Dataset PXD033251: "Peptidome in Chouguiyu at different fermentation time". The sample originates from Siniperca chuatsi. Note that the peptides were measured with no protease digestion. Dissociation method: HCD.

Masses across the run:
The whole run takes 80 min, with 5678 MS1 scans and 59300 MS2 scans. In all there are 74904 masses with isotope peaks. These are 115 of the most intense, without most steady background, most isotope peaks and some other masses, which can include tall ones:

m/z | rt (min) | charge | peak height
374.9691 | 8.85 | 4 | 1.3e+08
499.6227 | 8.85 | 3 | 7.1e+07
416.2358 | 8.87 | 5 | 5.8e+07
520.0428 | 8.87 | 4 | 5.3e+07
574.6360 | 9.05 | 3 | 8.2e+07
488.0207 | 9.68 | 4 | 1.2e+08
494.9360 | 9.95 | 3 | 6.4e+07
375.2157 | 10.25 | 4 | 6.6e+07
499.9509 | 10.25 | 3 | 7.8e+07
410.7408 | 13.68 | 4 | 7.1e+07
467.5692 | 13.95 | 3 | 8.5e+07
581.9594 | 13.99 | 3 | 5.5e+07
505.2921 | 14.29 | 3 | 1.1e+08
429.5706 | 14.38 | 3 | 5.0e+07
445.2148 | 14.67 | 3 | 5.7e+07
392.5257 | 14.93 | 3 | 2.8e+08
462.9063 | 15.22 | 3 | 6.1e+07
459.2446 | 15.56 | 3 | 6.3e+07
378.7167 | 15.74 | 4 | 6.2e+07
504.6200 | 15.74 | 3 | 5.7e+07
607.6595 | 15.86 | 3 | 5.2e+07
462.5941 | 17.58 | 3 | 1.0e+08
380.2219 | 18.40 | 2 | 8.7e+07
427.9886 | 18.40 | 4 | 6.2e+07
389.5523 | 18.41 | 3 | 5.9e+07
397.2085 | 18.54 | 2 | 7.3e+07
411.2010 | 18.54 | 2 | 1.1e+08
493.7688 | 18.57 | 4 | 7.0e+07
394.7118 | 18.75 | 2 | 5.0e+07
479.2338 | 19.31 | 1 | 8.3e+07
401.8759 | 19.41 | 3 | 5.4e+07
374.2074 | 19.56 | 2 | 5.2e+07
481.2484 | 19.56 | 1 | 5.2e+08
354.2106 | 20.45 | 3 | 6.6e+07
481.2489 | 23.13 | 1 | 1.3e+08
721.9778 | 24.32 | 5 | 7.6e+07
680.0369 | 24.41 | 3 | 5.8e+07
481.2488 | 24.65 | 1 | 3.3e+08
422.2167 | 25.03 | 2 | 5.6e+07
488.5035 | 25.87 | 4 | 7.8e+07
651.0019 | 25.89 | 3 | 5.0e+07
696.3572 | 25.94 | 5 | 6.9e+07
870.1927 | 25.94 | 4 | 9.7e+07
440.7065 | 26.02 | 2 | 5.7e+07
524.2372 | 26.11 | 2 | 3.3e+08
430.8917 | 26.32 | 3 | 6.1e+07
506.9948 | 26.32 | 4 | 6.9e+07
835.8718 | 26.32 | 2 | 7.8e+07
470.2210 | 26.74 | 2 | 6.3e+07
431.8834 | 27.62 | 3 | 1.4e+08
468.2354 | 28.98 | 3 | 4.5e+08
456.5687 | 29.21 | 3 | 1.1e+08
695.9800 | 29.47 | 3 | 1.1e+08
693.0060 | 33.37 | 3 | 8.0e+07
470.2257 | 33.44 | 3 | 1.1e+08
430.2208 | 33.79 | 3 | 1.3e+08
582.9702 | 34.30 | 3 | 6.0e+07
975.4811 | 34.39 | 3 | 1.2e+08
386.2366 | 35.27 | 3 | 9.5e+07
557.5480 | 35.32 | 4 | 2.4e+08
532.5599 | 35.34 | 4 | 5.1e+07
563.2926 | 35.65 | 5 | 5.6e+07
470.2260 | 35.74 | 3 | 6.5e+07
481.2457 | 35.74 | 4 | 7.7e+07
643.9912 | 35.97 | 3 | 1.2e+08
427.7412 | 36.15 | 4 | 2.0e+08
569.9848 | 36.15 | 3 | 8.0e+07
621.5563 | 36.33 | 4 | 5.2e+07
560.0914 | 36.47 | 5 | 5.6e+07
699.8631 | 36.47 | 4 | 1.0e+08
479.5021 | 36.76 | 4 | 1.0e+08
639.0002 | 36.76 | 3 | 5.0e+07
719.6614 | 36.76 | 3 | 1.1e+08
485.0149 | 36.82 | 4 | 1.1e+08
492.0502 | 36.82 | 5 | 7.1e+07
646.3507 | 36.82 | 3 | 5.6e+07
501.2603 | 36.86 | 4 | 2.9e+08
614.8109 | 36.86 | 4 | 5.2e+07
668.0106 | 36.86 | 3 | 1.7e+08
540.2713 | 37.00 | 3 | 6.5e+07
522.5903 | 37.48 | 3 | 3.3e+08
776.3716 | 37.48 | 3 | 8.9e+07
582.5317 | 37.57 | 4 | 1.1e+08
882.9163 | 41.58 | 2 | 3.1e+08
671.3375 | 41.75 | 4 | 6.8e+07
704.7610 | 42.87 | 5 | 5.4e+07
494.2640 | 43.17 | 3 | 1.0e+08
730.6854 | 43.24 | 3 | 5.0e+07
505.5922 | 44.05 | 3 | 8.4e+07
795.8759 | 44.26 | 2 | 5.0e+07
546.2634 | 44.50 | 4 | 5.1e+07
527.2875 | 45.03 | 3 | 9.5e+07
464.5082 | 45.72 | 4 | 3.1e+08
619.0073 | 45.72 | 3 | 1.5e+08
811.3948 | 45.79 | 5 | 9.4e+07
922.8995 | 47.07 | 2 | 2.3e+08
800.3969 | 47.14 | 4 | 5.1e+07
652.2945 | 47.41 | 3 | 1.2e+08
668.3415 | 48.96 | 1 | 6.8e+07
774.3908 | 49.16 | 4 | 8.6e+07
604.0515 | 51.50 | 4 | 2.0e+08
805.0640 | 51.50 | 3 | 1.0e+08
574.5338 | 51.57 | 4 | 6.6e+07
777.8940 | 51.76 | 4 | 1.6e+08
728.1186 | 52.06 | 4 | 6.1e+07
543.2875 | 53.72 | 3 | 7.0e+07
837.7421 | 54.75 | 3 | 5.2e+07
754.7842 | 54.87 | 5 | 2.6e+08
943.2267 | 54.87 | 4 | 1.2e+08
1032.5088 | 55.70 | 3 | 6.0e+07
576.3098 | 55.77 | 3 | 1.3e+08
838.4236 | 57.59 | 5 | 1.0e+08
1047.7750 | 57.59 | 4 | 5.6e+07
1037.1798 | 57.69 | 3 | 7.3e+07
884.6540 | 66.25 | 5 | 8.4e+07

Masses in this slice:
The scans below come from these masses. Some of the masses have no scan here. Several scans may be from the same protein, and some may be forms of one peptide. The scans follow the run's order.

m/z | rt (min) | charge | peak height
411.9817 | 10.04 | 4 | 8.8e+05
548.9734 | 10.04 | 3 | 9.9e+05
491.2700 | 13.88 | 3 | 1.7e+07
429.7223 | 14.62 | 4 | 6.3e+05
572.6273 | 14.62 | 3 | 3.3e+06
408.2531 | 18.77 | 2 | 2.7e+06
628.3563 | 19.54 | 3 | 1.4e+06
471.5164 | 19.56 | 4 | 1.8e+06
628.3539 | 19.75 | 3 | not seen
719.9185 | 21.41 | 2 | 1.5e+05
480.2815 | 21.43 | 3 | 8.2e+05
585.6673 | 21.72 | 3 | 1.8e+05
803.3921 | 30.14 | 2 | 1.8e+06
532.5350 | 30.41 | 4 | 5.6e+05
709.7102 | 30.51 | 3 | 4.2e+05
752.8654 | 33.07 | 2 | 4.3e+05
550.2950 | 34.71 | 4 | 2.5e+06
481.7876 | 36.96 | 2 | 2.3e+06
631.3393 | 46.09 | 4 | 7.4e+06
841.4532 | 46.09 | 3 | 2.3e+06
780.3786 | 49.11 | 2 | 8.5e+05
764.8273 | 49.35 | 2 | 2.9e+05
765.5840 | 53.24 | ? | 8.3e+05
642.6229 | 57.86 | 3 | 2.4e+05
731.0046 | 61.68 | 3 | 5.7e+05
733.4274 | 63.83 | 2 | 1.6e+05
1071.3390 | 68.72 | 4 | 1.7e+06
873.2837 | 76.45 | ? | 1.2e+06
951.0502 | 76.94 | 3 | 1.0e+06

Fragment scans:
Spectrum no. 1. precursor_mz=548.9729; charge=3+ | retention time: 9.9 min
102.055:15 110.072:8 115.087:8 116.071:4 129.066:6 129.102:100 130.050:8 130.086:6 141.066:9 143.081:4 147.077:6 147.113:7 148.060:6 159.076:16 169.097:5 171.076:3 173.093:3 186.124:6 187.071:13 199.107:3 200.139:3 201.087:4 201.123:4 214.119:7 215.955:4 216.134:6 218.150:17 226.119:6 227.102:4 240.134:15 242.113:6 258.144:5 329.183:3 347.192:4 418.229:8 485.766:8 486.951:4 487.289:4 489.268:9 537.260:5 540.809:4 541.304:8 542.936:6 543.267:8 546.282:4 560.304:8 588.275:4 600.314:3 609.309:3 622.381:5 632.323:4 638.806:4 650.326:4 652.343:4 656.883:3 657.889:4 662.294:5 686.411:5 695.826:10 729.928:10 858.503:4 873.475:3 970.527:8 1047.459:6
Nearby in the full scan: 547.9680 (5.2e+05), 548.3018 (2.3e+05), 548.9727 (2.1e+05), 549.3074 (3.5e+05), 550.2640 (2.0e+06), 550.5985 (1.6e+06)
Call: GESGAGKTVNTKRVIQ
How sure: high
From: Fast skeletal muscle myosin heavy chain isoform 3 (G0YU50, Siniperca chuatsi)
Interpreted peaks:
  159.076 a2
  102.055 imm E
  187.071 b2
  729.928 y14++
  130.050 y1-NH3
  147.077 y1
  129.066 y1-H2O
  622.381 y11++
  686.411 y13++
  487.289 y14+++ isotope
  858.503 y7
  486.951 y14+++
  657.889 y12++

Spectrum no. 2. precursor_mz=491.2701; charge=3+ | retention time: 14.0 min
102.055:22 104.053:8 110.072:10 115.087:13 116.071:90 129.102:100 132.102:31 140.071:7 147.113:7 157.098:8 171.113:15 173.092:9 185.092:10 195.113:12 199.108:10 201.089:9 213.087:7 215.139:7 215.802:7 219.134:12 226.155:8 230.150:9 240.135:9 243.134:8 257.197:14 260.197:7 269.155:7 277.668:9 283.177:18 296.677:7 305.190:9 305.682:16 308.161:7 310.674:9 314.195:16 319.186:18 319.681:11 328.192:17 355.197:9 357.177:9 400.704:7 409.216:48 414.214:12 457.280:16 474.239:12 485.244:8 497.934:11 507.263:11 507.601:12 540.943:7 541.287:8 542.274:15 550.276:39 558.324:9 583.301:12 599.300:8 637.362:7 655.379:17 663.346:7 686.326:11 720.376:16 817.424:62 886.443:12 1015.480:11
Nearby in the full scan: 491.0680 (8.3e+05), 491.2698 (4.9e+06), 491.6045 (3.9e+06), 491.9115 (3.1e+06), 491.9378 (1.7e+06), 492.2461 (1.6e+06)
Call: KKAEPTPGKMQGSL
How sure: very high
From: Fast skeletal muscle myosin heavy chain isoform 3 (G0YU50, Siniperca chuatsi)
Interpreted peaks:
  129.102 b2++
  817.424 y8
  409.216 y8++
  132.102 y1
  102.055 imm E
  283.177 int PGK
  319.186 b6-H2O++
  328.192 b6++
  655.379 b6
  457.280 b4
  720.376 y7
  542.274 int PGKMQ
  171.113 int PT-CO
  257.197 b2
  219.134 y2
  414.214 int PGKM
  319.681 b6-NH3++
  199.108 int PT
  201.089 int AE
  173.092 int AE-CO
  277.668 b5++
  599.300 y12-H2O++
  104.053 imm M
  663.346 y6
  637.362 b6-H2O
  269.155 b5-NH3++
  400.704 y8-NH3++

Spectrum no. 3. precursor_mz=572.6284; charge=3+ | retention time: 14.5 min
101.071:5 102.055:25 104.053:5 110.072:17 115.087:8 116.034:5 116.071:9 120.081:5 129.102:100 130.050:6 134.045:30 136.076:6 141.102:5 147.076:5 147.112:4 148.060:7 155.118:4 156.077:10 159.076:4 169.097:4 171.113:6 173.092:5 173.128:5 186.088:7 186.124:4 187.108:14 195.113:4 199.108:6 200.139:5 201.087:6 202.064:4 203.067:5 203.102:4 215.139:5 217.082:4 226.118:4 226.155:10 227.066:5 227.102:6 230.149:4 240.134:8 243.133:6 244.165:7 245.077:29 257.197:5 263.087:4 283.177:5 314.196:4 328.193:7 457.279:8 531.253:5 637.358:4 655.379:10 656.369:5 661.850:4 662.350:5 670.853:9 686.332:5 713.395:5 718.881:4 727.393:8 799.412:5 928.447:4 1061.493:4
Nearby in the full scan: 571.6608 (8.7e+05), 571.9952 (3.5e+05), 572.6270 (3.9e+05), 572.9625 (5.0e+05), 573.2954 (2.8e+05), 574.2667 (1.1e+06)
Relative to scan 2, the neutral mass is about 244.07 Da heavier. Shared peaks include scan 2's b2, b2++, b4, b6 and b6++. Shifted by that mass, divided by the ion's charge: scan 2's y8 to 1061.493 (y10 here), y8++ to 531.253 (y10++ here).
Call: KKAEPTPGKMQGSLED
How sure: high
From: Fast skeletal muscle myosin heavy chain isoform 3 (G0YU50, Siniperca chuatsi)
Interpreted peaks:
  129.102 b2++
  134.045 y1
  245.077 y2-H2O
  102.055 imm E
  655.379 b6
  670.853 b13++
  457.279 b4
  727.393 b14++
  328.193 b6++
  186.088 int QG
  171.113 int PT-CO
  201.087 int AE
  199.108 int PT
  243.133 int LE
  227.102 int EP
  662.350 b13-H2O++ isotope
  257.197 b2
  104.053 imm M
  101.071 imm Q
  531.253 y10++
  200.139 int KA
  173.092 int AE-CO
  283.177 int PGK
  215.139 int LE-CO
  116.034 y1-H2O
  263.087 y2
  661.850 b13-H2O++
  1061.493 y10
  718.881 b14-NH3++
  186.124 int GK

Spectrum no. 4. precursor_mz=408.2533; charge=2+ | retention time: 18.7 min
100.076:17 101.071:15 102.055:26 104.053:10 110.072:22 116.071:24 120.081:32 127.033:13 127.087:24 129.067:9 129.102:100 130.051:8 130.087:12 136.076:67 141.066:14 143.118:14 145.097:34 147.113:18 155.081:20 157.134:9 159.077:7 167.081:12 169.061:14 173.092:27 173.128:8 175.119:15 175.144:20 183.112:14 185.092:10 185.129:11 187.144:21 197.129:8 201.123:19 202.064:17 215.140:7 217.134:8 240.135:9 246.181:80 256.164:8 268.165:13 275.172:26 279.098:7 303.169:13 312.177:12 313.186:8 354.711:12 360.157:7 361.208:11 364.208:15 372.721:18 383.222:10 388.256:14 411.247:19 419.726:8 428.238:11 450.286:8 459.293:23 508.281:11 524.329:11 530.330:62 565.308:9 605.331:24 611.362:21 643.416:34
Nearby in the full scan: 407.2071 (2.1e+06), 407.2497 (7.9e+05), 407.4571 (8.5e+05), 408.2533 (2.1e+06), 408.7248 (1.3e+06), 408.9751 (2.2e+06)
Call: ATIAAIGAK
How sure: very high
From: Fast skeletal muscle myosin heavy chain isoform 3 (G0YU50, Siniperca chuatsi)
Interpreted peaks:
  129.102 y1-H2O
  530.330 y6
  145.097 a2
  643.416 y7
  173.092 b2
  275.172 y3
  459.293 y5
  155.081 b2-H2O
  201.123 y2-NH3
  147.113 y1
  388.256 y4
  268.165 b3-H2O
  130.087 y1-NH3
  256.164 int IAA
  313.186 int AAIG

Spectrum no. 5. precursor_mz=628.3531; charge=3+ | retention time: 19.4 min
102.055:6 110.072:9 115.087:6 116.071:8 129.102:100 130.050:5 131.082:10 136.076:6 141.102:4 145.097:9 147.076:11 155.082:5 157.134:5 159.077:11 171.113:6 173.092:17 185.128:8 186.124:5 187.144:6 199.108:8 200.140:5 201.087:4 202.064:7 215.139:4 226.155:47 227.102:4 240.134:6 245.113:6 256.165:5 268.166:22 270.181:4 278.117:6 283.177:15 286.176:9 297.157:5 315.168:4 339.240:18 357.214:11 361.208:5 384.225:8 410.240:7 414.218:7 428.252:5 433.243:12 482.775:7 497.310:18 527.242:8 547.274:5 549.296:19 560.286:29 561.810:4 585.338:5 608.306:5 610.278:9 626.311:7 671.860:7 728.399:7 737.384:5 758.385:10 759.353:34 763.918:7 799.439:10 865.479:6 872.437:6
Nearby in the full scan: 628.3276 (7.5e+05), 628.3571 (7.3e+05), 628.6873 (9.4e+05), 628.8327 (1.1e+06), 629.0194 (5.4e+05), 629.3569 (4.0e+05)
Call: ATIAAIGAKKAEPTPGKMQ
How sure: very high
From: Fast skeletal muscle myosin heavy chain isoform 3 (G0YU50, Siniperca chuatsi)
Interpreted peaks:
  560.286 y5
  268.166 b3-H2O
  173.092 b2
  283.177 int PGK
  147.076 y1
  357.214 b4
  799.439 y16++
  758.385 y7
  286.176 b3
  145.097 a2
  384.225 int TPGK
  414.218 int PGKM
  728.399 y14++
  671.860 y13++
  410.240 b5-H2O
  763.918 y15++
  102.055 imm E
  278.117 y2
  155.082 b2-H2O
  130.050 y1-NH3
  256.165 int IAA
  428.252 b5

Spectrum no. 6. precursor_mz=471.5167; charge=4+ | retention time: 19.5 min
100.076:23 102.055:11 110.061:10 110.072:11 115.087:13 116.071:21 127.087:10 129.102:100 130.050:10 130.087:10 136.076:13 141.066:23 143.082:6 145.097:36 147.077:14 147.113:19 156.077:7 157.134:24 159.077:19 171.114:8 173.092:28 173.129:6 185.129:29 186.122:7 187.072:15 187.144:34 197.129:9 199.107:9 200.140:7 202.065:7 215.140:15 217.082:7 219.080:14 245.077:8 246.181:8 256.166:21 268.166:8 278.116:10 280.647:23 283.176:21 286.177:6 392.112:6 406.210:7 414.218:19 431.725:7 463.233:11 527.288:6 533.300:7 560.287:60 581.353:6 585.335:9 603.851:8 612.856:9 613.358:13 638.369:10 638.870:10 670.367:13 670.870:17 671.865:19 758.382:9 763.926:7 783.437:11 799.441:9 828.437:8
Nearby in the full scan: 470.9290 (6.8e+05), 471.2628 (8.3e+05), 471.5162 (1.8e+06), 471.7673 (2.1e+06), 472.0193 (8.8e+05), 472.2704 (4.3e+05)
Same neutral mass as scan 5, at another charge and at about the same time. Recurring here: scan 5's b3, y1, y2, y5, y7, y13++, y15++ and y16++.
Call: ATIAAIGAKKAEPTPGKMQ
How sure: very high
From: Fast skeletal muscle myosin heavy chain isoform 3 (G0YU50, Siniperca chuatsi)
Interpreted peaks:
  560.287 y5
  145.097 a2
  173.092 b2
  280.647 y5++
  283.176 int PGK
  256.166 int IAA
  414.218 int PGKM
  671.865 y13++
  147.077 y1
  102.055 imm E
  463.233 y4
  278.116 y2
  130.050 y1-NH3
  758.382 y7
  799.441 y16++
  268.166 b3-H2O
  763.926 y15++
  406.210 y3
  533.300 y16+++
  286.177 b3

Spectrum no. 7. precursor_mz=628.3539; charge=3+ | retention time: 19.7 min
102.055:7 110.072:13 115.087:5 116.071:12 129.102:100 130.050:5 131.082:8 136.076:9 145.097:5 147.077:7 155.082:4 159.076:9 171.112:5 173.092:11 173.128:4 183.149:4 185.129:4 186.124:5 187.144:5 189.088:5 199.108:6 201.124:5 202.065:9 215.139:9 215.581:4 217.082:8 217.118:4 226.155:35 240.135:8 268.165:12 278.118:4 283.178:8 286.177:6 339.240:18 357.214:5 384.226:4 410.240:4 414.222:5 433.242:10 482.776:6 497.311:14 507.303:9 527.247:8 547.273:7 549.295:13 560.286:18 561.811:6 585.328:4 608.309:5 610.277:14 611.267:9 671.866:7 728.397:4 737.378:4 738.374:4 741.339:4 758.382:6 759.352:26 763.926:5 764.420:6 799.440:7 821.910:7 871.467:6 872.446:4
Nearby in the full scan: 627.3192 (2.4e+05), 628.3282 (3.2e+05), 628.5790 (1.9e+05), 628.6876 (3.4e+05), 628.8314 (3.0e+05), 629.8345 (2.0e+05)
Same neutral mass as scan 6, in a different charge state and at about the same time. Recurring here: that scan's b3, y1, y2, y5, y7, y13++, y15++ and y16++.
Call: ATIAAIGAKKAEPTPGKMQ
How sure: very high
From: Fast skeletal muscle myosin heavy chain isoform 3 (G0YU50, Siniperca chuatsi)
Interpreted peaks:
  560.286 y5
  268.165 b3-H2O
  173.092 b2
  671.866 y13++
  799.440 y16++
  102.055 imm E
  147.077 y1
  286.177 b3
  758.382 y7
  357.214 b4
  145.097 a2
  763.926 y15++
  130.050 y1-NH3
  410.240 b5-H2O
  728.397 y14++
  155.082 b2-H2O
  278.118 y2

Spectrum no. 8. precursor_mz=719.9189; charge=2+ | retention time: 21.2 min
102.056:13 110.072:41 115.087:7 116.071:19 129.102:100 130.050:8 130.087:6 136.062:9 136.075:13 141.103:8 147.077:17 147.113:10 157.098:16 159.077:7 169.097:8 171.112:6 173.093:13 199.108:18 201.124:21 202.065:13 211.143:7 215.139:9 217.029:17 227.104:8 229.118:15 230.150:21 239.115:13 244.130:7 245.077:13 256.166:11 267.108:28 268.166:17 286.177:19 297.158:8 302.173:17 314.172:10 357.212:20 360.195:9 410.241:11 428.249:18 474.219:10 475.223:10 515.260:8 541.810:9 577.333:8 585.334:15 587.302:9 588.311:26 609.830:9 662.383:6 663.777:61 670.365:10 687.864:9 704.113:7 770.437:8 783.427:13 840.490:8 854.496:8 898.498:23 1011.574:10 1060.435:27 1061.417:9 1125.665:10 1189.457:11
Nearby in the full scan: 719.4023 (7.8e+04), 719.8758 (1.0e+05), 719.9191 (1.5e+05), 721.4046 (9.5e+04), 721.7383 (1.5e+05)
Against scan 5, this peptide measures about 444.21 Da lighter. Shared peaks include scan 5's b2, b3, b4 and b5. Moved by the same mass, divided by the ion's charge: scan 5's y5 to 116.071 (y1 here), y7 to 314.172 (y3 here), y15++ to 541.810 (y11++ here), y16++ to 577.333 (y12++ here).
Call: ATIAAIGAKKAEPTP
How sure: very high
From: Fast skeletal muscle myosin heavy chain isoform 3 (G0YU50, Siniperca chuatsi)
Interpreted peaks:
  898.498 y9
  357.212 b4
  116.071 y1
  286.177 b3
  199.108 y2-H2O
  428.249 b5
  268.166 b3-H2O
  102.056 imm E
  173.093 b2
  410.241 b5-H2O
  256.166 int IAA
  1125.665 b12
  314.172 y3
  1011.574 y10
  541.810 y11++
  770.437 y7
  577.333 y12++
  662.383 b14++

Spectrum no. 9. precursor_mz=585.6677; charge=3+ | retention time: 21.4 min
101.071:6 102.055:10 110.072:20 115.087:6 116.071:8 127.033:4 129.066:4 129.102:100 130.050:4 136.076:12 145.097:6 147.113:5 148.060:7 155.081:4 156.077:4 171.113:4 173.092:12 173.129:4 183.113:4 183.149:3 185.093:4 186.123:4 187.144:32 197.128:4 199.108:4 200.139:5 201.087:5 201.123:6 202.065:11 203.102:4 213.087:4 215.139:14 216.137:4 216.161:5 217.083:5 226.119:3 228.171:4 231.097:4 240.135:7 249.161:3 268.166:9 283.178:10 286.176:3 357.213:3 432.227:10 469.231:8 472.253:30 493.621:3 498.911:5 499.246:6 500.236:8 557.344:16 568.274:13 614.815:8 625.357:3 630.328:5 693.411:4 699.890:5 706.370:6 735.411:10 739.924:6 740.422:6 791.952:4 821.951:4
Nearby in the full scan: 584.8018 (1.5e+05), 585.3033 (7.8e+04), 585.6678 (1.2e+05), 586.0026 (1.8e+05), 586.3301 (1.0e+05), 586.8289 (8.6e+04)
Relative to scan 5, this peptide measures about 128.06 Da lighter. The peaks in common include that scan's b2, b3 and b4. Moved by the same mass, divided by the ion's charge: that scan's y5 to 432.227 (y4 here), y7 to 630.328 (y6 here), y15++ to 699.890 (y14++ here), y16++ to 735.411 (y15++ here).
Call: ATIAAIGAKKAEPTPGKM
How sure: high
From: Fast skeletal muscle myosin heavy chain isoform 3 (G0YU50, Siniperca chuatsi)
Interpreted peaks:
  173.092 b2
  102.055 imm E
  735.411 y15++
  432.227 y4
  268.166 b3-H2O
  145.097 a2
  699.890 y14++
  630.328 y6
  155.081 b2-H2O
  791.952 y16++
  286.176 b3
  357.213 b4

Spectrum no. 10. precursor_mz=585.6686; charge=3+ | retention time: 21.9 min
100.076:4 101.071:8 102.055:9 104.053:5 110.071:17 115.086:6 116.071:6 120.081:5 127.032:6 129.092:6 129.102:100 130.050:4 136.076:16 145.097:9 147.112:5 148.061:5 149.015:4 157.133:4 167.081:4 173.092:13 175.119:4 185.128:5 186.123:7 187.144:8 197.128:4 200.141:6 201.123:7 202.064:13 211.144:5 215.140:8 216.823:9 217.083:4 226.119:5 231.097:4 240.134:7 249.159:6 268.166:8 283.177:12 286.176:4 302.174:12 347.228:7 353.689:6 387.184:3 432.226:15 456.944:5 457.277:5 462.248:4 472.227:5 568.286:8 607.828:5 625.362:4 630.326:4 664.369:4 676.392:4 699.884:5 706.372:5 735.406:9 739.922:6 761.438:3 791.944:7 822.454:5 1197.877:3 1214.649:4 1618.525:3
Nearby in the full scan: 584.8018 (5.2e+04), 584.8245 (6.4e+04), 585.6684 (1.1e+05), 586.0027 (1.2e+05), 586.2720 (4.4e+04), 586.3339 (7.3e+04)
The same precursor as scan 9. The peaks in common include scan 9's b2, b3, y4, y6, y14++, y15++ and y16++.
Call: ATIAAIGAKKAEPTPGKM
How sure: high
From: Fast skeletal muscle myosin heavy chain isoform 3 (G0YU50, Siniperca chuatsi)
Interpreted peaks:
  432.226 y4
  173.092 b2
  145.097 a2
  735.406 y15++
  102.055 imm E
  268.166 b3-H2O
  791.944 y16++
  104.053 imm M
  607.828 y12++
  699.884 y14++
  664.369 y13++
  286.176 b3
  630.326 y6
  1214.649 y12

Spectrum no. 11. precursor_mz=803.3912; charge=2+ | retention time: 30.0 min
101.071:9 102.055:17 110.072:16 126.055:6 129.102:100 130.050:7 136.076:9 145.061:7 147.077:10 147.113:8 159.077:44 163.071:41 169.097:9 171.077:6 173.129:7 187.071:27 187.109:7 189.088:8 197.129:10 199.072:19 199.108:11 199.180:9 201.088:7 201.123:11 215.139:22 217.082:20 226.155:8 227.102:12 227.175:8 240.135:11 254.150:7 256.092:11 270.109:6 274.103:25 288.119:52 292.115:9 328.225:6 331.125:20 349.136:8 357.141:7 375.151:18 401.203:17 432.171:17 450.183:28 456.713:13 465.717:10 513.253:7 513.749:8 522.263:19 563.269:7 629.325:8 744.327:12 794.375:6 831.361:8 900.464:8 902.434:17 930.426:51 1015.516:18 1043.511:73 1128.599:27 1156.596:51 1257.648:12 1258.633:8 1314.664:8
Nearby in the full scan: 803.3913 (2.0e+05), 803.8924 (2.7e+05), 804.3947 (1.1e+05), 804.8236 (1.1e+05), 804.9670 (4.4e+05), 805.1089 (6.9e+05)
Call: TDRENQSVLITGESG
How sure: very high
From: Fast skeletal muscle myosin heavy chain isoform 3 (G0YU50, Siniperca chuatsi)
Interpreted peaks:
  1043.511 b9
  288.119 int TGE
  930.426 b8
  1156.596 b10
  159.077 int TG
  163.071 y2
  450.183 y5
  187.071 int GE
  1128.599 a10
  274.103 y3-H2O
  215.139 int IT
  331.125 y4-H2O
  217.082 b2
  199.072 b2-H2O
  522.263 b9++
  375.151 int TGES
  1015.516 a9
  102.055 imm E
  902.434 a8
  432.171 y5-H2O
  401.203 int ITGE
  456.713 b8-H2O++
  1257.648 b11
  744.327 b6
  465.717 b8++
  197.129 int IT-H2O
  169.097 int SV-H2O
  199.180 int LI-CO
  292.115 y3
  101.071 imm Q
  349.136 y4
  227.175 int LI
  629.325 b11++
  513.749 b9-NH3++
  831.361 b7
  189.088 a2
  1314.664 b12
  563.269 y6
  145.061 y2-H2O
  513.253 b9-H2O++
  187.109 int SV
  270.109 int TGE-H2O
  328.225 int LIT

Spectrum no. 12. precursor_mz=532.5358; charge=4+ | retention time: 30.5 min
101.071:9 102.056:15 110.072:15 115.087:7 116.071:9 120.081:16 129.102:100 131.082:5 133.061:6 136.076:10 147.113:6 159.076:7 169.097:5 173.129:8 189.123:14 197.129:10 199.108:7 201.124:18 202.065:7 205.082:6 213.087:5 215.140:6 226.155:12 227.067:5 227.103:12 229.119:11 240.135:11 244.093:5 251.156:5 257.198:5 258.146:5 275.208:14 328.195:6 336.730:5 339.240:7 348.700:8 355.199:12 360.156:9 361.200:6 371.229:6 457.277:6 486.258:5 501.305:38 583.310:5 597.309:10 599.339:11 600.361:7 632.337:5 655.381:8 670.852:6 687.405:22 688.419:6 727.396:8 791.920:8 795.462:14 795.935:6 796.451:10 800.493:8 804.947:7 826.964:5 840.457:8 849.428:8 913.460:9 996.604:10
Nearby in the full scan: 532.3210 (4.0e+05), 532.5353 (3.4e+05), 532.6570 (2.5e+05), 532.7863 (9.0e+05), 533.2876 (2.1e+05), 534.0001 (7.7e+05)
Relative to scan 3, this peptide measures about 411.25 Da heavier. The peaks in common include that scan's b2, b2++, b4, b6, b6++, b13++ and b14++.
Call: KKAEPTPGKMQGSLEDQIVA
How sure: high
From: Fast skeletal muscle myosin heavy chain isoform 3 (G0YU50, Siniperca chuatsi)
Interpreted peaks:
  129.102 b2++
  102.056 imm E
  189.123 y2
  240.135 int GSL-H2O
  913.460 b17++
  101.071 imm Q
  727.396 b14++
  791.920 b15++
  849.428 b16++
  655.381 b6
  328.195 b6++
  670.852 b13++
  457.277 b4
  257.198 b2
  258.146 int GSL

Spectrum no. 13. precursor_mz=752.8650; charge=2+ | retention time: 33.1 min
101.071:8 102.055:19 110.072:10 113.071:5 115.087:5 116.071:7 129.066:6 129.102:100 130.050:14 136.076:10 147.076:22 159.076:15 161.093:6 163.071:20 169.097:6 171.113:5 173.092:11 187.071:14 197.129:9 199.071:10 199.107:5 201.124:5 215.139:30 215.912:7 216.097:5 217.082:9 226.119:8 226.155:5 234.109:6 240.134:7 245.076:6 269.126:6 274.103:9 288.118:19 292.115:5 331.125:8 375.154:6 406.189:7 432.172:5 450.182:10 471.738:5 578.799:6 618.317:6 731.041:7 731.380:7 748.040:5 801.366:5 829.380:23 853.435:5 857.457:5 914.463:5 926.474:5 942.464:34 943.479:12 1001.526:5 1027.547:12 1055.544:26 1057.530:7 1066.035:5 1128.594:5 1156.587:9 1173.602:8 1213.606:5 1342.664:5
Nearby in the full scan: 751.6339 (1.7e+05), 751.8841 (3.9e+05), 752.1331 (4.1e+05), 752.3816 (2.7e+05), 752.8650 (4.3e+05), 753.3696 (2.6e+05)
Relative to scan 11, this peptide measures about 101.05 Da lighter. Recurring here: that scan's y2, y3 and y5. Shifted by that mass, divided by the ion's charge: scan 11's b8 to 829.380 (b7 here), b9 to 942.464 (b8 here), b9++ to 471.738 (b8++ here), b10 to 1055.544 (b9 here), b11 to 1156.587 (b10 here).
Call: DRENQSVLITGESG
How sure: high
From: Fast skeletal muscle myosin heavy chain isoform 3 (G0YU50, Siniperca chuatsi)
Interpreted peaks:
  942.464 b8
  1055.544 b9
  829.380 b7
  163.071 y2
  102.055 imm E
  288.118 int TGE
  1027.547 a9
  450.182 y5
  1156.587 b10
  274.103 y3-H2O
  331.125 y4-H2O
  101.071 imm Q
  406.189 b7-H2O++
  375.154 int TGES
  578.799 b10++
  471.738 b8++
  1342.664 b12
  292.115 y3
  432.172 y5-H2O
  1213.606 b11
  914.463 a8
  1128.594 a10

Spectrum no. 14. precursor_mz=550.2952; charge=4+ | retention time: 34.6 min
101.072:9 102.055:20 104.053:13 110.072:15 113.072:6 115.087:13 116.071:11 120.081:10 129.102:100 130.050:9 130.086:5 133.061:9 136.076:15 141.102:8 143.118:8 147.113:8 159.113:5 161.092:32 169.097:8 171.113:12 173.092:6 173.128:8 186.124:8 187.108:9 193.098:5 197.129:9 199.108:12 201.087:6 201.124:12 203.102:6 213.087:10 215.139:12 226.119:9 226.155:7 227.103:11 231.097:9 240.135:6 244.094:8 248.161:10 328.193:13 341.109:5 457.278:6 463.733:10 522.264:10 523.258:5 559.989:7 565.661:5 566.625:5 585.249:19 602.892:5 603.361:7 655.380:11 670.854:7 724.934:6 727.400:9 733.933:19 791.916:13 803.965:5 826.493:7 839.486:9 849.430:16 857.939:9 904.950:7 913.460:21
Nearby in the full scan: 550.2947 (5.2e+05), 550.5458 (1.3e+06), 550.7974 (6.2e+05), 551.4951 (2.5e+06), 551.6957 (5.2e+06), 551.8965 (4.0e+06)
Against scan 12, this peptide measures about 71.04 Da heavier. Recurring here: scan 12's b4, b6, b6++, b13++, b14++, b15++, b16++ and b17++.
Call: KKAEPTPGKMQGSLEDQIVAA
How sure: high
From: Fast skeletal muscle myosin heavy chain isoform 3 (G0YU50, Siniperca chuatsi)
Interpreted peaks:
  129.102 b2++
  161.092 y2
  913.460 b17++
  102.055 imm E
  849.430 b16++
  328.193 b6++
  791.916 b15++
  104.053 imm M
  655.380 b6
  101.072 imm Q
  727.400 b14++
  904.950 b17-NH3++
  670.854 b13++
  457.278 b4
  566.625 b16+++

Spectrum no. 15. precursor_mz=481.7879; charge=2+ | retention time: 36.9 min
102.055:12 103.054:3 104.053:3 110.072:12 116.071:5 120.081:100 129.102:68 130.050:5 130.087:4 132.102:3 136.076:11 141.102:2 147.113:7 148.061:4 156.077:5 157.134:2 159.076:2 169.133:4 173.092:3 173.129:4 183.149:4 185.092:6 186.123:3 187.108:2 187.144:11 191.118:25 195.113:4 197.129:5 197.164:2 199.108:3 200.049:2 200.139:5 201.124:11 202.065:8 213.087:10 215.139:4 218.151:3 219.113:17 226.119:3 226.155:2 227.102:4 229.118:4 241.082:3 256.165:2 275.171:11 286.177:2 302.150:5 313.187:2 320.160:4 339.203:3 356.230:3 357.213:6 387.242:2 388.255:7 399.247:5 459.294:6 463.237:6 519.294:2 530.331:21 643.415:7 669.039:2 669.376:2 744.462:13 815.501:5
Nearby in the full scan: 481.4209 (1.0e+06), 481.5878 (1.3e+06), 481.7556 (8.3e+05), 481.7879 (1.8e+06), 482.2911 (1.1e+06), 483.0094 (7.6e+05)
Relative to scan 4, this peptide measures about 147.07 Da heavier. Shared peaks include scan 4's y1, y3, y4, y5, y6 and y7. Moved by the same mass: scan 4's b2 to 320.160 (b3 here).
Call: FATIAAIGAK
How sure: very high
From: Fast skeletal muscle myosin heavy chain isoform 3 (G0YU50, Siniperca chuatsi)
Interpreted peaks:
  120.081 imm F
  129.102 y1-H2O
  191.118 a2
  530.331 y6
  219.113 b2
  744.462 y8
  275.171 y3
  187.144 int TI-CO
  201.124 y2-NH3
  643.415 y7
  147.113 y1
  388.255 y4
  459.294 y5
  357.213 int ATIA
  200.139 y2-H2O
  197.129 int TI-H2O
  815.501 y9
  302.150 b3-H2O
  399.247 y9-H2O++
  215.139 int TI
  320.160 b3
  130.087 y1-NH3
  173.092 int AT
  218.151 y2
  286.177 int ATI
  256.165 int IAA
  313.187 int AAIG

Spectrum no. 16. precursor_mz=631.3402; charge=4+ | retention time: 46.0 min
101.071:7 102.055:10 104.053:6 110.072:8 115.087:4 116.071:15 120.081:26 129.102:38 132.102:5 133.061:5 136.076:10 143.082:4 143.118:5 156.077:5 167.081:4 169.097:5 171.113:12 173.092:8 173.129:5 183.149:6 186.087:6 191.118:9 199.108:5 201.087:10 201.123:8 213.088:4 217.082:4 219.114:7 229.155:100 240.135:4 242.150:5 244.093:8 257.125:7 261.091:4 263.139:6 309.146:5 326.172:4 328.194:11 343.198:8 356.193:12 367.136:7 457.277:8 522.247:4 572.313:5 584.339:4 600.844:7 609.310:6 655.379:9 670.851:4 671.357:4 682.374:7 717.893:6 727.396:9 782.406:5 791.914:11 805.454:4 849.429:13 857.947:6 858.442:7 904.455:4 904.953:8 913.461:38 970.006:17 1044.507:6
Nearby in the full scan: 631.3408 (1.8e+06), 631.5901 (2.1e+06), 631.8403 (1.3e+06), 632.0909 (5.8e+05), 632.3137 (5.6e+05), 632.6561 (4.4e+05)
Compared with scan 14, this peptide measures about 324.18 Da heavier. The peaks in common include scan 14's b4, b6, b6++, b13++, b14++, b15++, b16++ and b17++.
Call: KKAEPTPGKMQGSLEDQIVAANPL
How sure: very high
From: Fast skeletal muscle myosin heavy chain isoform 3 (G0YU50, Siniperca chuatsi)
Interpreted peaks:
  229.155 y2
  913.461 b17++
  129.102 b2++
  970.006 b18++
  849.429 b16++
  171.113 int VA
  356.193 int VAAN
  328.194 b6++
  791.914 b15++
  102.055 imm E
  201.087 int AE
  727.396 b14++
  655.379 b6
  457.277 b4
  904.953 b17-NH3++
  244.093 int DQ
  173.092 int AE-CO
  343.198 y3
  201.123 int SL
  101.071 imm Q
  257.125 int AAN
  609.310 b17+++
  104.053 imm M
  186.087 int QG
  173.129 int SL-CO
  132.102 y1
  143.118 int VA-CO
  242.150 int QI
  199.108 int PT
  671.357 b13++ isotope
  143.082 int AA
  670.851 b13++
  584.339 y6
  904.455 b17-H2O++
  115.087 int AA-CO
  326.172 y3-NH3

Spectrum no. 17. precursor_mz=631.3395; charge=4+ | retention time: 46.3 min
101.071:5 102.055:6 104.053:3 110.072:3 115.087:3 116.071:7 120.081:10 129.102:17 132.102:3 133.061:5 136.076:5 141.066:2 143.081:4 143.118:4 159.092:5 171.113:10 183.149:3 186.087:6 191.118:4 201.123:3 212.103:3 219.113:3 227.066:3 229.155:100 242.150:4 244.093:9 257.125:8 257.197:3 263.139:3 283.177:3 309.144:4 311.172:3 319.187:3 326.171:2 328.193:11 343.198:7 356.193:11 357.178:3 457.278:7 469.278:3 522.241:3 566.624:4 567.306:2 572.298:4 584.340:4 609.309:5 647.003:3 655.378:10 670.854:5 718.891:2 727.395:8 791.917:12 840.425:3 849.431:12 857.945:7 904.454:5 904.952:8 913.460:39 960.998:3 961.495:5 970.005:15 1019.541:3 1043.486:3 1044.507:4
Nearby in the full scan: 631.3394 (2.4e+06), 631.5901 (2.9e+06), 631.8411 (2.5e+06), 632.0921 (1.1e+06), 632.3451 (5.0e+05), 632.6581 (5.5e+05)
The same precursor as scan 16 and at about the same time. Shared peaks include that scan's b16++, b17++, b17+++, b18++, y1, y2, y3 and y6.
Call: KKAEPTPGKMQGSLEDQIVAANPL
How sure: very high
From: Fast skeletal muscle myosin heavy chain isoform 3 (G0YU50, Siniperca chuatsi)
Interpreted peaks:
  229.155 y2
  913.460 b17++
  129.102 b2++
  970.005 b18++
  849.431 b16++
  791.917 b15++
  356.193 int VAAN
  328.193 b6++
  171.113 int VA
  655.378 b6
  244.093 int DQ
  727.395 b14++
  257.125 int AAN
  904.952 b17-NH3++
  343.198 y3
  457.278 b4
  102.055 imm E
  186.087 int QG
  101.071 imm Q
  670.854 b13++
  609.309 b17+++
  904.454 b17-H2O++
  961.495 b18-NH3++
  566.624 b16+++
  143.118 int VA-CO
  242.150 int QI
  584.340 y6
  143.081 int AA
  257.197 b2
  647.003 b18+++
  283.177 int PGK
  115.087 int AA-CO
  319.187 b6-H2O++
  469.278 b9++
  960.998 b18-H2O++
  1019.541 b19++
  212.103 int NP
  201.123 int SL
  357.178 int DQI
  104.053 imm M
  132.102 y1
  840.425 b16-H2O++
  326.171 y3-NH3

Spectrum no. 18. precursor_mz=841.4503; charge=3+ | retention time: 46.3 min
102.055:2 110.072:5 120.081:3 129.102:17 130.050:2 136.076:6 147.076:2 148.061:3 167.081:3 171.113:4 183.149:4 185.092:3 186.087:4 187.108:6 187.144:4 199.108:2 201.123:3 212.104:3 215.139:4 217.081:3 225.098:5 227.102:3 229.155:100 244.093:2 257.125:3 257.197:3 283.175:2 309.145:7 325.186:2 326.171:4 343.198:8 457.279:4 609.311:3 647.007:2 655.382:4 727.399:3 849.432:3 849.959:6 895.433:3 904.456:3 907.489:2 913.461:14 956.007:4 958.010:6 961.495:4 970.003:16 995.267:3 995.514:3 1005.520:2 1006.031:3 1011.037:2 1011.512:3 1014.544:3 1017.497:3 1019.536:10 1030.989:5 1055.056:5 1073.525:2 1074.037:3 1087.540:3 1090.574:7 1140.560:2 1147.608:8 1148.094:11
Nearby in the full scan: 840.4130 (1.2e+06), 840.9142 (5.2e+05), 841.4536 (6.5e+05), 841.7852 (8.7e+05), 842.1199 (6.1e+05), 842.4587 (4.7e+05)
Same neutral mass as scan 17, in a different charge state and at about the same time. Recurring here: scan 17's b6, b14++, b16++, b17++, b18++, b19++, y2 and y3.
Call: KKAEPTPGKMQGSLEDQIVAANPL
How sure: high
From: Fast skeletal muscle myosin heavy chain isoform 3 (G0YU50, Siniperca chuatsi)
Interpreted peaks:
  229.155 y2
  129.102 b2++
  970.003 b18++
  913.461 b17++
  1019.536 b19++
  343.198 y3
  1090.574 b21++
  1055.056 b20++
  655.382 b6
  457.279 b4
  326.171 y3-NH3
  961.495 b18-NH3++
  171.113 int VA
  186.087 int QG
  257.125 int AAN
  212.104 int NP
  904.456 b17-H2O++
  849.432 b16++
  201.123 int SL
  227.102 int EP
  727.399 b14++
  257.197 b2
  102.055 imm E
  325.186 y3-H2O
  244.093 int DQ
  199.108 int PT
  283.175 int PGK

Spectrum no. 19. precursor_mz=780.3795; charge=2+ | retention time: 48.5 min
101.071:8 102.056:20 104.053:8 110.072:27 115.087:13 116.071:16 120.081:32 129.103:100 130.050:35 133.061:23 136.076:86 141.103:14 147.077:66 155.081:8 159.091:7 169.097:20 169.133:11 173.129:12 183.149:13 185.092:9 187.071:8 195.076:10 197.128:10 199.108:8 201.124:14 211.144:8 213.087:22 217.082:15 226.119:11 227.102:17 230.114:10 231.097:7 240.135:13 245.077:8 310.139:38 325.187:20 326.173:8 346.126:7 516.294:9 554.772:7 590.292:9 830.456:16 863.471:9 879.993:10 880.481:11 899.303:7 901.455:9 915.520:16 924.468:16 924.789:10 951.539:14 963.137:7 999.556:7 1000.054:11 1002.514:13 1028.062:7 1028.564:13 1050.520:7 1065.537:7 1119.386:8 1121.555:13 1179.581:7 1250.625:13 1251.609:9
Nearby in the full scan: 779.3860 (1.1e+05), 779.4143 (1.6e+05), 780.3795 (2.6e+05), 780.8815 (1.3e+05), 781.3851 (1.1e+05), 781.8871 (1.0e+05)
Call: APPHIFSISDNAYQ
How sure: very high
From: Fast skeletal muscle myosin heavy chain isoform 3 (G0YU50, Siniperca chuatsi)
Interpreted peaks:
  136.076 imm Y
  147.077 y1
  310.139 y2
  130.050 y1-NH3
  120.081 imm F
  110.072 imm H
  169.097 b2
  141.103 a2
  1250.625 b12
  590.292 b11++
  863.471 b8
  516.294 b5
  101.071 imm Q
  1179.581 b11
  1065.537 b10

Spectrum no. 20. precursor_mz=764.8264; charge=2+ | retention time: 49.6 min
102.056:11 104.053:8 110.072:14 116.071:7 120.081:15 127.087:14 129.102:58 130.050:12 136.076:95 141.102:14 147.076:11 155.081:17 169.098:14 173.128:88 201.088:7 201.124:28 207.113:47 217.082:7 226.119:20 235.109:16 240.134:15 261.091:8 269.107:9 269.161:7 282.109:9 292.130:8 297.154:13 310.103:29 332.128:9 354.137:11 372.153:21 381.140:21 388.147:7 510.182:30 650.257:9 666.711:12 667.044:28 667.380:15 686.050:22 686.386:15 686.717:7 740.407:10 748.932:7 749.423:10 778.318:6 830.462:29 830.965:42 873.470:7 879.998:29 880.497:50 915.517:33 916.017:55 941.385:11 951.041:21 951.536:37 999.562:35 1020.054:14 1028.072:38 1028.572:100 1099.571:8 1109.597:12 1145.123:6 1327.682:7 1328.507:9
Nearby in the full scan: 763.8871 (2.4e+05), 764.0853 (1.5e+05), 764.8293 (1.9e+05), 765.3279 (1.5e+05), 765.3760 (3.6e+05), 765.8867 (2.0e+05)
Call: SISDNAYQFMHTD
How sure: moderate
From: Fast skeletal muscle myosin heavy chain isoform 3 (G0YU50, Siniperca chuatsi), if the peptide is right
Interpreted peaks:
  136.076 imm Y
  173.128 a2
  201.124 b2
  372.153 y3
  120.081 imm F
  110.072 imm H
  354.137 y3-H2O
  941.385 y7
  1328.507 y11
  650.257 y5
  104.053 imm M
  388.147 int SDNA
  217.082 y2-H2O
  778.318 y6

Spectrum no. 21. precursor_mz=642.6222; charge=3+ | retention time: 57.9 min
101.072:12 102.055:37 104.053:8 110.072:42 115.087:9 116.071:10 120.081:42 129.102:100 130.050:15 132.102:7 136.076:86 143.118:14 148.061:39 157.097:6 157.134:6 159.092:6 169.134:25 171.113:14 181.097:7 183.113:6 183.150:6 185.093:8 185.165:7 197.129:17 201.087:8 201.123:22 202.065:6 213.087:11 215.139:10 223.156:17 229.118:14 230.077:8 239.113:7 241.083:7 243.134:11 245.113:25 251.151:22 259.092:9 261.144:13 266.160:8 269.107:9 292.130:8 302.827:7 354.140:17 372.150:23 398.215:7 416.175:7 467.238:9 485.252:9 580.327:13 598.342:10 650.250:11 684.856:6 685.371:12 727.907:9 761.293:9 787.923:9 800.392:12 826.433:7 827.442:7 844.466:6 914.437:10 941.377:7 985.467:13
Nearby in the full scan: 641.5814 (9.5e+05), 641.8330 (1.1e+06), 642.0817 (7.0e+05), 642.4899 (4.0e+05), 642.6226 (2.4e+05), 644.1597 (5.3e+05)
Call: HIFSISDNAYQFMHTD
How sure: very high
From: Fast skeletal muscle myosin heavy chain isoform 3 (G0YU50, Siniperca chuatsi)
Interpreted peaks:
  136.076 imm Y
  110.072 imm H
  120.081 imm F
  372.150 y3
  251.151 b2
  201.123 int SI
  354.140 y3-H2O
  223.156 a2
  580.327 b5-H2O
  985.467 b9
  101.072 imm Q
  800.392 b7
  685.371 b6
  243.134 b4++
  650.250 y5
  598.342 b5
  914.437 b8
  761.293 y6-NH3
  269.107 int MH
  485.252 b4
  467.238 b4-H2O
  230.077 int DN
  292.130 int YQ
  104.053 imm M
  239.113 int HT
  398.215 b3
  416.175 int FMH
  941.377 y7
  183.113 int SI-H2O

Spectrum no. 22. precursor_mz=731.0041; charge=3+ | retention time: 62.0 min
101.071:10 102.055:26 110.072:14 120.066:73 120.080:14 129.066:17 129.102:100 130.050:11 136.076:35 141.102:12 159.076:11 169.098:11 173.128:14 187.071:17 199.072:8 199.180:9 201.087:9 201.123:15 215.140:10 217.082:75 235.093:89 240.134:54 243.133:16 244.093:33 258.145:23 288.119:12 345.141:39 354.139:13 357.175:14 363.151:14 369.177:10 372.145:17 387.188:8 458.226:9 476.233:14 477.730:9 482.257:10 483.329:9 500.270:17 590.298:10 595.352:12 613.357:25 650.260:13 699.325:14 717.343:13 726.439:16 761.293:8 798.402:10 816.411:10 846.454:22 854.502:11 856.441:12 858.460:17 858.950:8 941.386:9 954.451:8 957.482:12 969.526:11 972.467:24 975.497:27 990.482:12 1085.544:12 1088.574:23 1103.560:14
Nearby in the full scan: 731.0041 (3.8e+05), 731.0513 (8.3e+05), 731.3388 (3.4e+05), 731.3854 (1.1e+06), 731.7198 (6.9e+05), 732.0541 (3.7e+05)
Against scan 19, the neutral mass is about 631.25 Da heavier. Recurring here: scan 19's b2 and b11++. Moved by the same mass: scan 19's y2 to 941.386 (y7 here).
Call: APPHIFSISDNAYQFMHTD
How sure: high
From: Fast skeletal muscle myosin heavy chain isoform 3 (G0YU50, Siniperca chuatsi)
Interpreted peaks:
  235.093 y2
  217.082 y2-H2O
  136.076 imm Y
  120.080 imm F
  110.072 imm H
  650.260 y5
  354.139 y3-H2O
  141.102 a2
  169.098 b2
  590.298 b11++
  101.071 imm Q
  941.386 y7
  761.293 y6-NH3

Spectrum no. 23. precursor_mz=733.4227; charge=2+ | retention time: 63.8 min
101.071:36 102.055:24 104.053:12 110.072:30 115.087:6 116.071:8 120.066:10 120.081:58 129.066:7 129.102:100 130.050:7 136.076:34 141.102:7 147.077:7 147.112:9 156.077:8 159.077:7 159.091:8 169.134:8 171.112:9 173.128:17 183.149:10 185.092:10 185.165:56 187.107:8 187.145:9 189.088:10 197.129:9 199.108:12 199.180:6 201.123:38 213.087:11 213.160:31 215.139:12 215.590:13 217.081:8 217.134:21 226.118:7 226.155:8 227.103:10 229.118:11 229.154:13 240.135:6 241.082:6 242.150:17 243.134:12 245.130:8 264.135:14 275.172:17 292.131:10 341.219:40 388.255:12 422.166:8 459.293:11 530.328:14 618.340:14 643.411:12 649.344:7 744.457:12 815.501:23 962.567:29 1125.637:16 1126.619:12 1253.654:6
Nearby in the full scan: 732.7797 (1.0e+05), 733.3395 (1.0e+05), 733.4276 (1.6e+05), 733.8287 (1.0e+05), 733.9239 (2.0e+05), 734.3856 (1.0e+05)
Relative to scan 15, the neutral mass is about 503.27 Da heavier. The peaks in common include scan 15's y1, y3, y4, y5, y6, y7, y8 and y9.
Call: VIQYFATIAAIGAK
How sure: very high
From: Fast skeletal muscle myosin heavy chain isoform 3 (G0YU50, Siniperca chuatsi)
Interpreted peaks:
  129.102 y1-H2O
  120.081 imm F
  185.165 a2
  341.219 b3
  201.123 y2-NH3
  101.071 imm Q
  136.076 imm Y
  213.160 b2
  962.567 y10
  815.501 y9
  242.150 int IQ
  275.172 y3
  1125.637 y11
  530.328 y6
  618.340 y12-H2O++
  264.135 int QY-CO
  388.255 y4
  744.457 y8
  215.139 int TI
  643.411 y7
  459.293 y5
  292.131 int QY
  187.145 int TI-CO
  171.112 int IG
  147.112 y1
  197.129 int TI-H2O
  129.066 int GA

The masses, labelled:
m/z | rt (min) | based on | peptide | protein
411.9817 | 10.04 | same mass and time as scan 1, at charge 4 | GESGAGKTVNTKRVIQ | Fast skeletal muscle myosin heavy chain isoform 3 (G0YU50)
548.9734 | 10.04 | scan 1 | GESGAGKTVNTKRVIQ | Fast skeletal muscle myosin heavy chain isoform 3 (G0YU50)
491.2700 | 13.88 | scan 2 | KKAEPTPGKMQGSL | Fast skeletal muscle myosin heavy chain isoform 3 (G0YU50)
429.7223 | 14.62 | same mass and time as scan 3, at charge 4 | KKAEPTPGKMQGSLED | Fast skeletal muscle myosin heavy chain isoform 3 (G0YU50)
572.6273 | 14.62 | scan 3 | KKAEPTPGKMQGSLED | Fast skeletal muscle myosin heavy chain isoform 3 (G0YU50)
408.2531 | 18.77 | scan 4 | ATIAAIGAK | Fast skeletal muscle myosin heavy chain isoform 3 (G0YU50)
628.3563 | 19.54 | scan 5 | ATIAAIGAKKAEPTPGKMQ | Fast skeletal muscle myosin heavy chain isoform 3 (G0YU50)
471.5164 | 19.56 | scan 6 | ATIAAIGAKKAEPTPGKMQ | Fast skeletal muscle myosin heavy chain isoform 3 (G0YU50)
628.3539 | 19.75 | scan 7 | ATIAAIGAKKAEPTPGKMQ | Fast skeletal muscle myosin heavy chain isoform 3 (G0YU50)
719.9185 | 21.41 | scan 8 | ATIAAIGAKKAEPTP | Fast skeletal muscle myosin heavy chain isoform 3 (G0YU50)
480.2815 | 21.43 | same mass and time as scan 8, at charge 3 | ATIAAIGAKKAEPTP | Fast skeletal muscle myosin heavy chain isoform 3 (G0YU50)
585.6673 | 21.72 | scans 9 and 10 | ATIAAIGAKKAEPTPGKM | Fast skeletal muscle myosin heavy chain isoform 3 (G0YU50)
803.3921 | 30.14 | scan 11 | TDRENQSVLITGESG | Fast skeletal muscle myosin heavy chain isoform 3 (G0YU50)
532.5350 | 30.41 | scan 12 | KKAEPTPGKMQGSLEDQIVA | Fast skeletal muscle myosin heavy chain isoform 3 (G0YU50)
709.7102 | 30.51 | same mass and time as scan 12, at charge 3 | KKAEPTPGKMQGSLEDQIVA | Fast skeletal muscle myosin heavy chain isoform 3 (G0YU50)
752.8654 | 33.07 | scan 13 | DRENQSVLITGESG | Fast skeletal muscle myosin heavy chain isoform 3 (G0YU50)
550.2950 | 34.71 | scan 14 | KKAEPTPGKMQGSLEDQIVAA | Fast skeletal muscle myosin heavy chain isoform 3 (G0YU50)
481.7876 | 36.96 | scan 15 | FATIAAIGAK | Fast skeletal muscle myosin heavy chain isoform 3 (G0YU50)
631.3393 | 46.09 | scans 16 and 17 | KKAEPTPGKMQGSLEDQIVAANPL | Fast skeletal muscle myosin heavy chain isoform 3 (G0YU50)
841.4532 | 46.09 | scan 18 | KKAEPTPGKMQGSLEDQIVAANPL | Fast skeletal muscle myosin heavy chain isoform 3 (G0YU50)
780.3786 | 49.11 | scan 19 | APPHIFSISDNAYQ | Fast skeletal muscle myosin heavy chain isoform 3 (G0YU50)
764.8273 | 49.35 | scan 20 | SISDNAYQFMHTD (uncertain) | Fast skeletal muscle myosin heavy chain isoform 3 (G0YU50), if the peptide is right
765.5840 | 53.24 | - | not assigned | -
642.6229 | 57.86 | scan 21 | HIFSISDNAYQFMHTD | Fast skeletal muscle myosin heavy chain isoform 3 (G0YU50)
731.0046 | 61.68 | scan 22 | APPHIFSISDNAYQFMHTD | Fast skeletal muscle myosin heavy chain isoform 3 (G0YU50)
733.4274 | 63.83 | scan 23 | VIQYFATIAAIGAK | Fast skeletal muscle myosin heavy chain isoform 3 (G0YU50)
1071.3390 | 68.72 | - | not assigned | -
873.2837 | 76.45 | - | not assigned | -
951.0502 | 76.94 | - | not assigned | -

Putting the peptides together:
- Scans 1, 2, 3, 4, 5, 6, 7, 8, 9, 10, 11, 12, 13, 14, 15, 16, 17, 18, 19, 21, 22 and 23: 17 peptides of Fast skeletal muscle myosin heavy chain isoform 3 (G0YU50, Siniperca chuatsi). These scans cover residues 151-228 of its 1937 residues. Scan 20 may belong here too.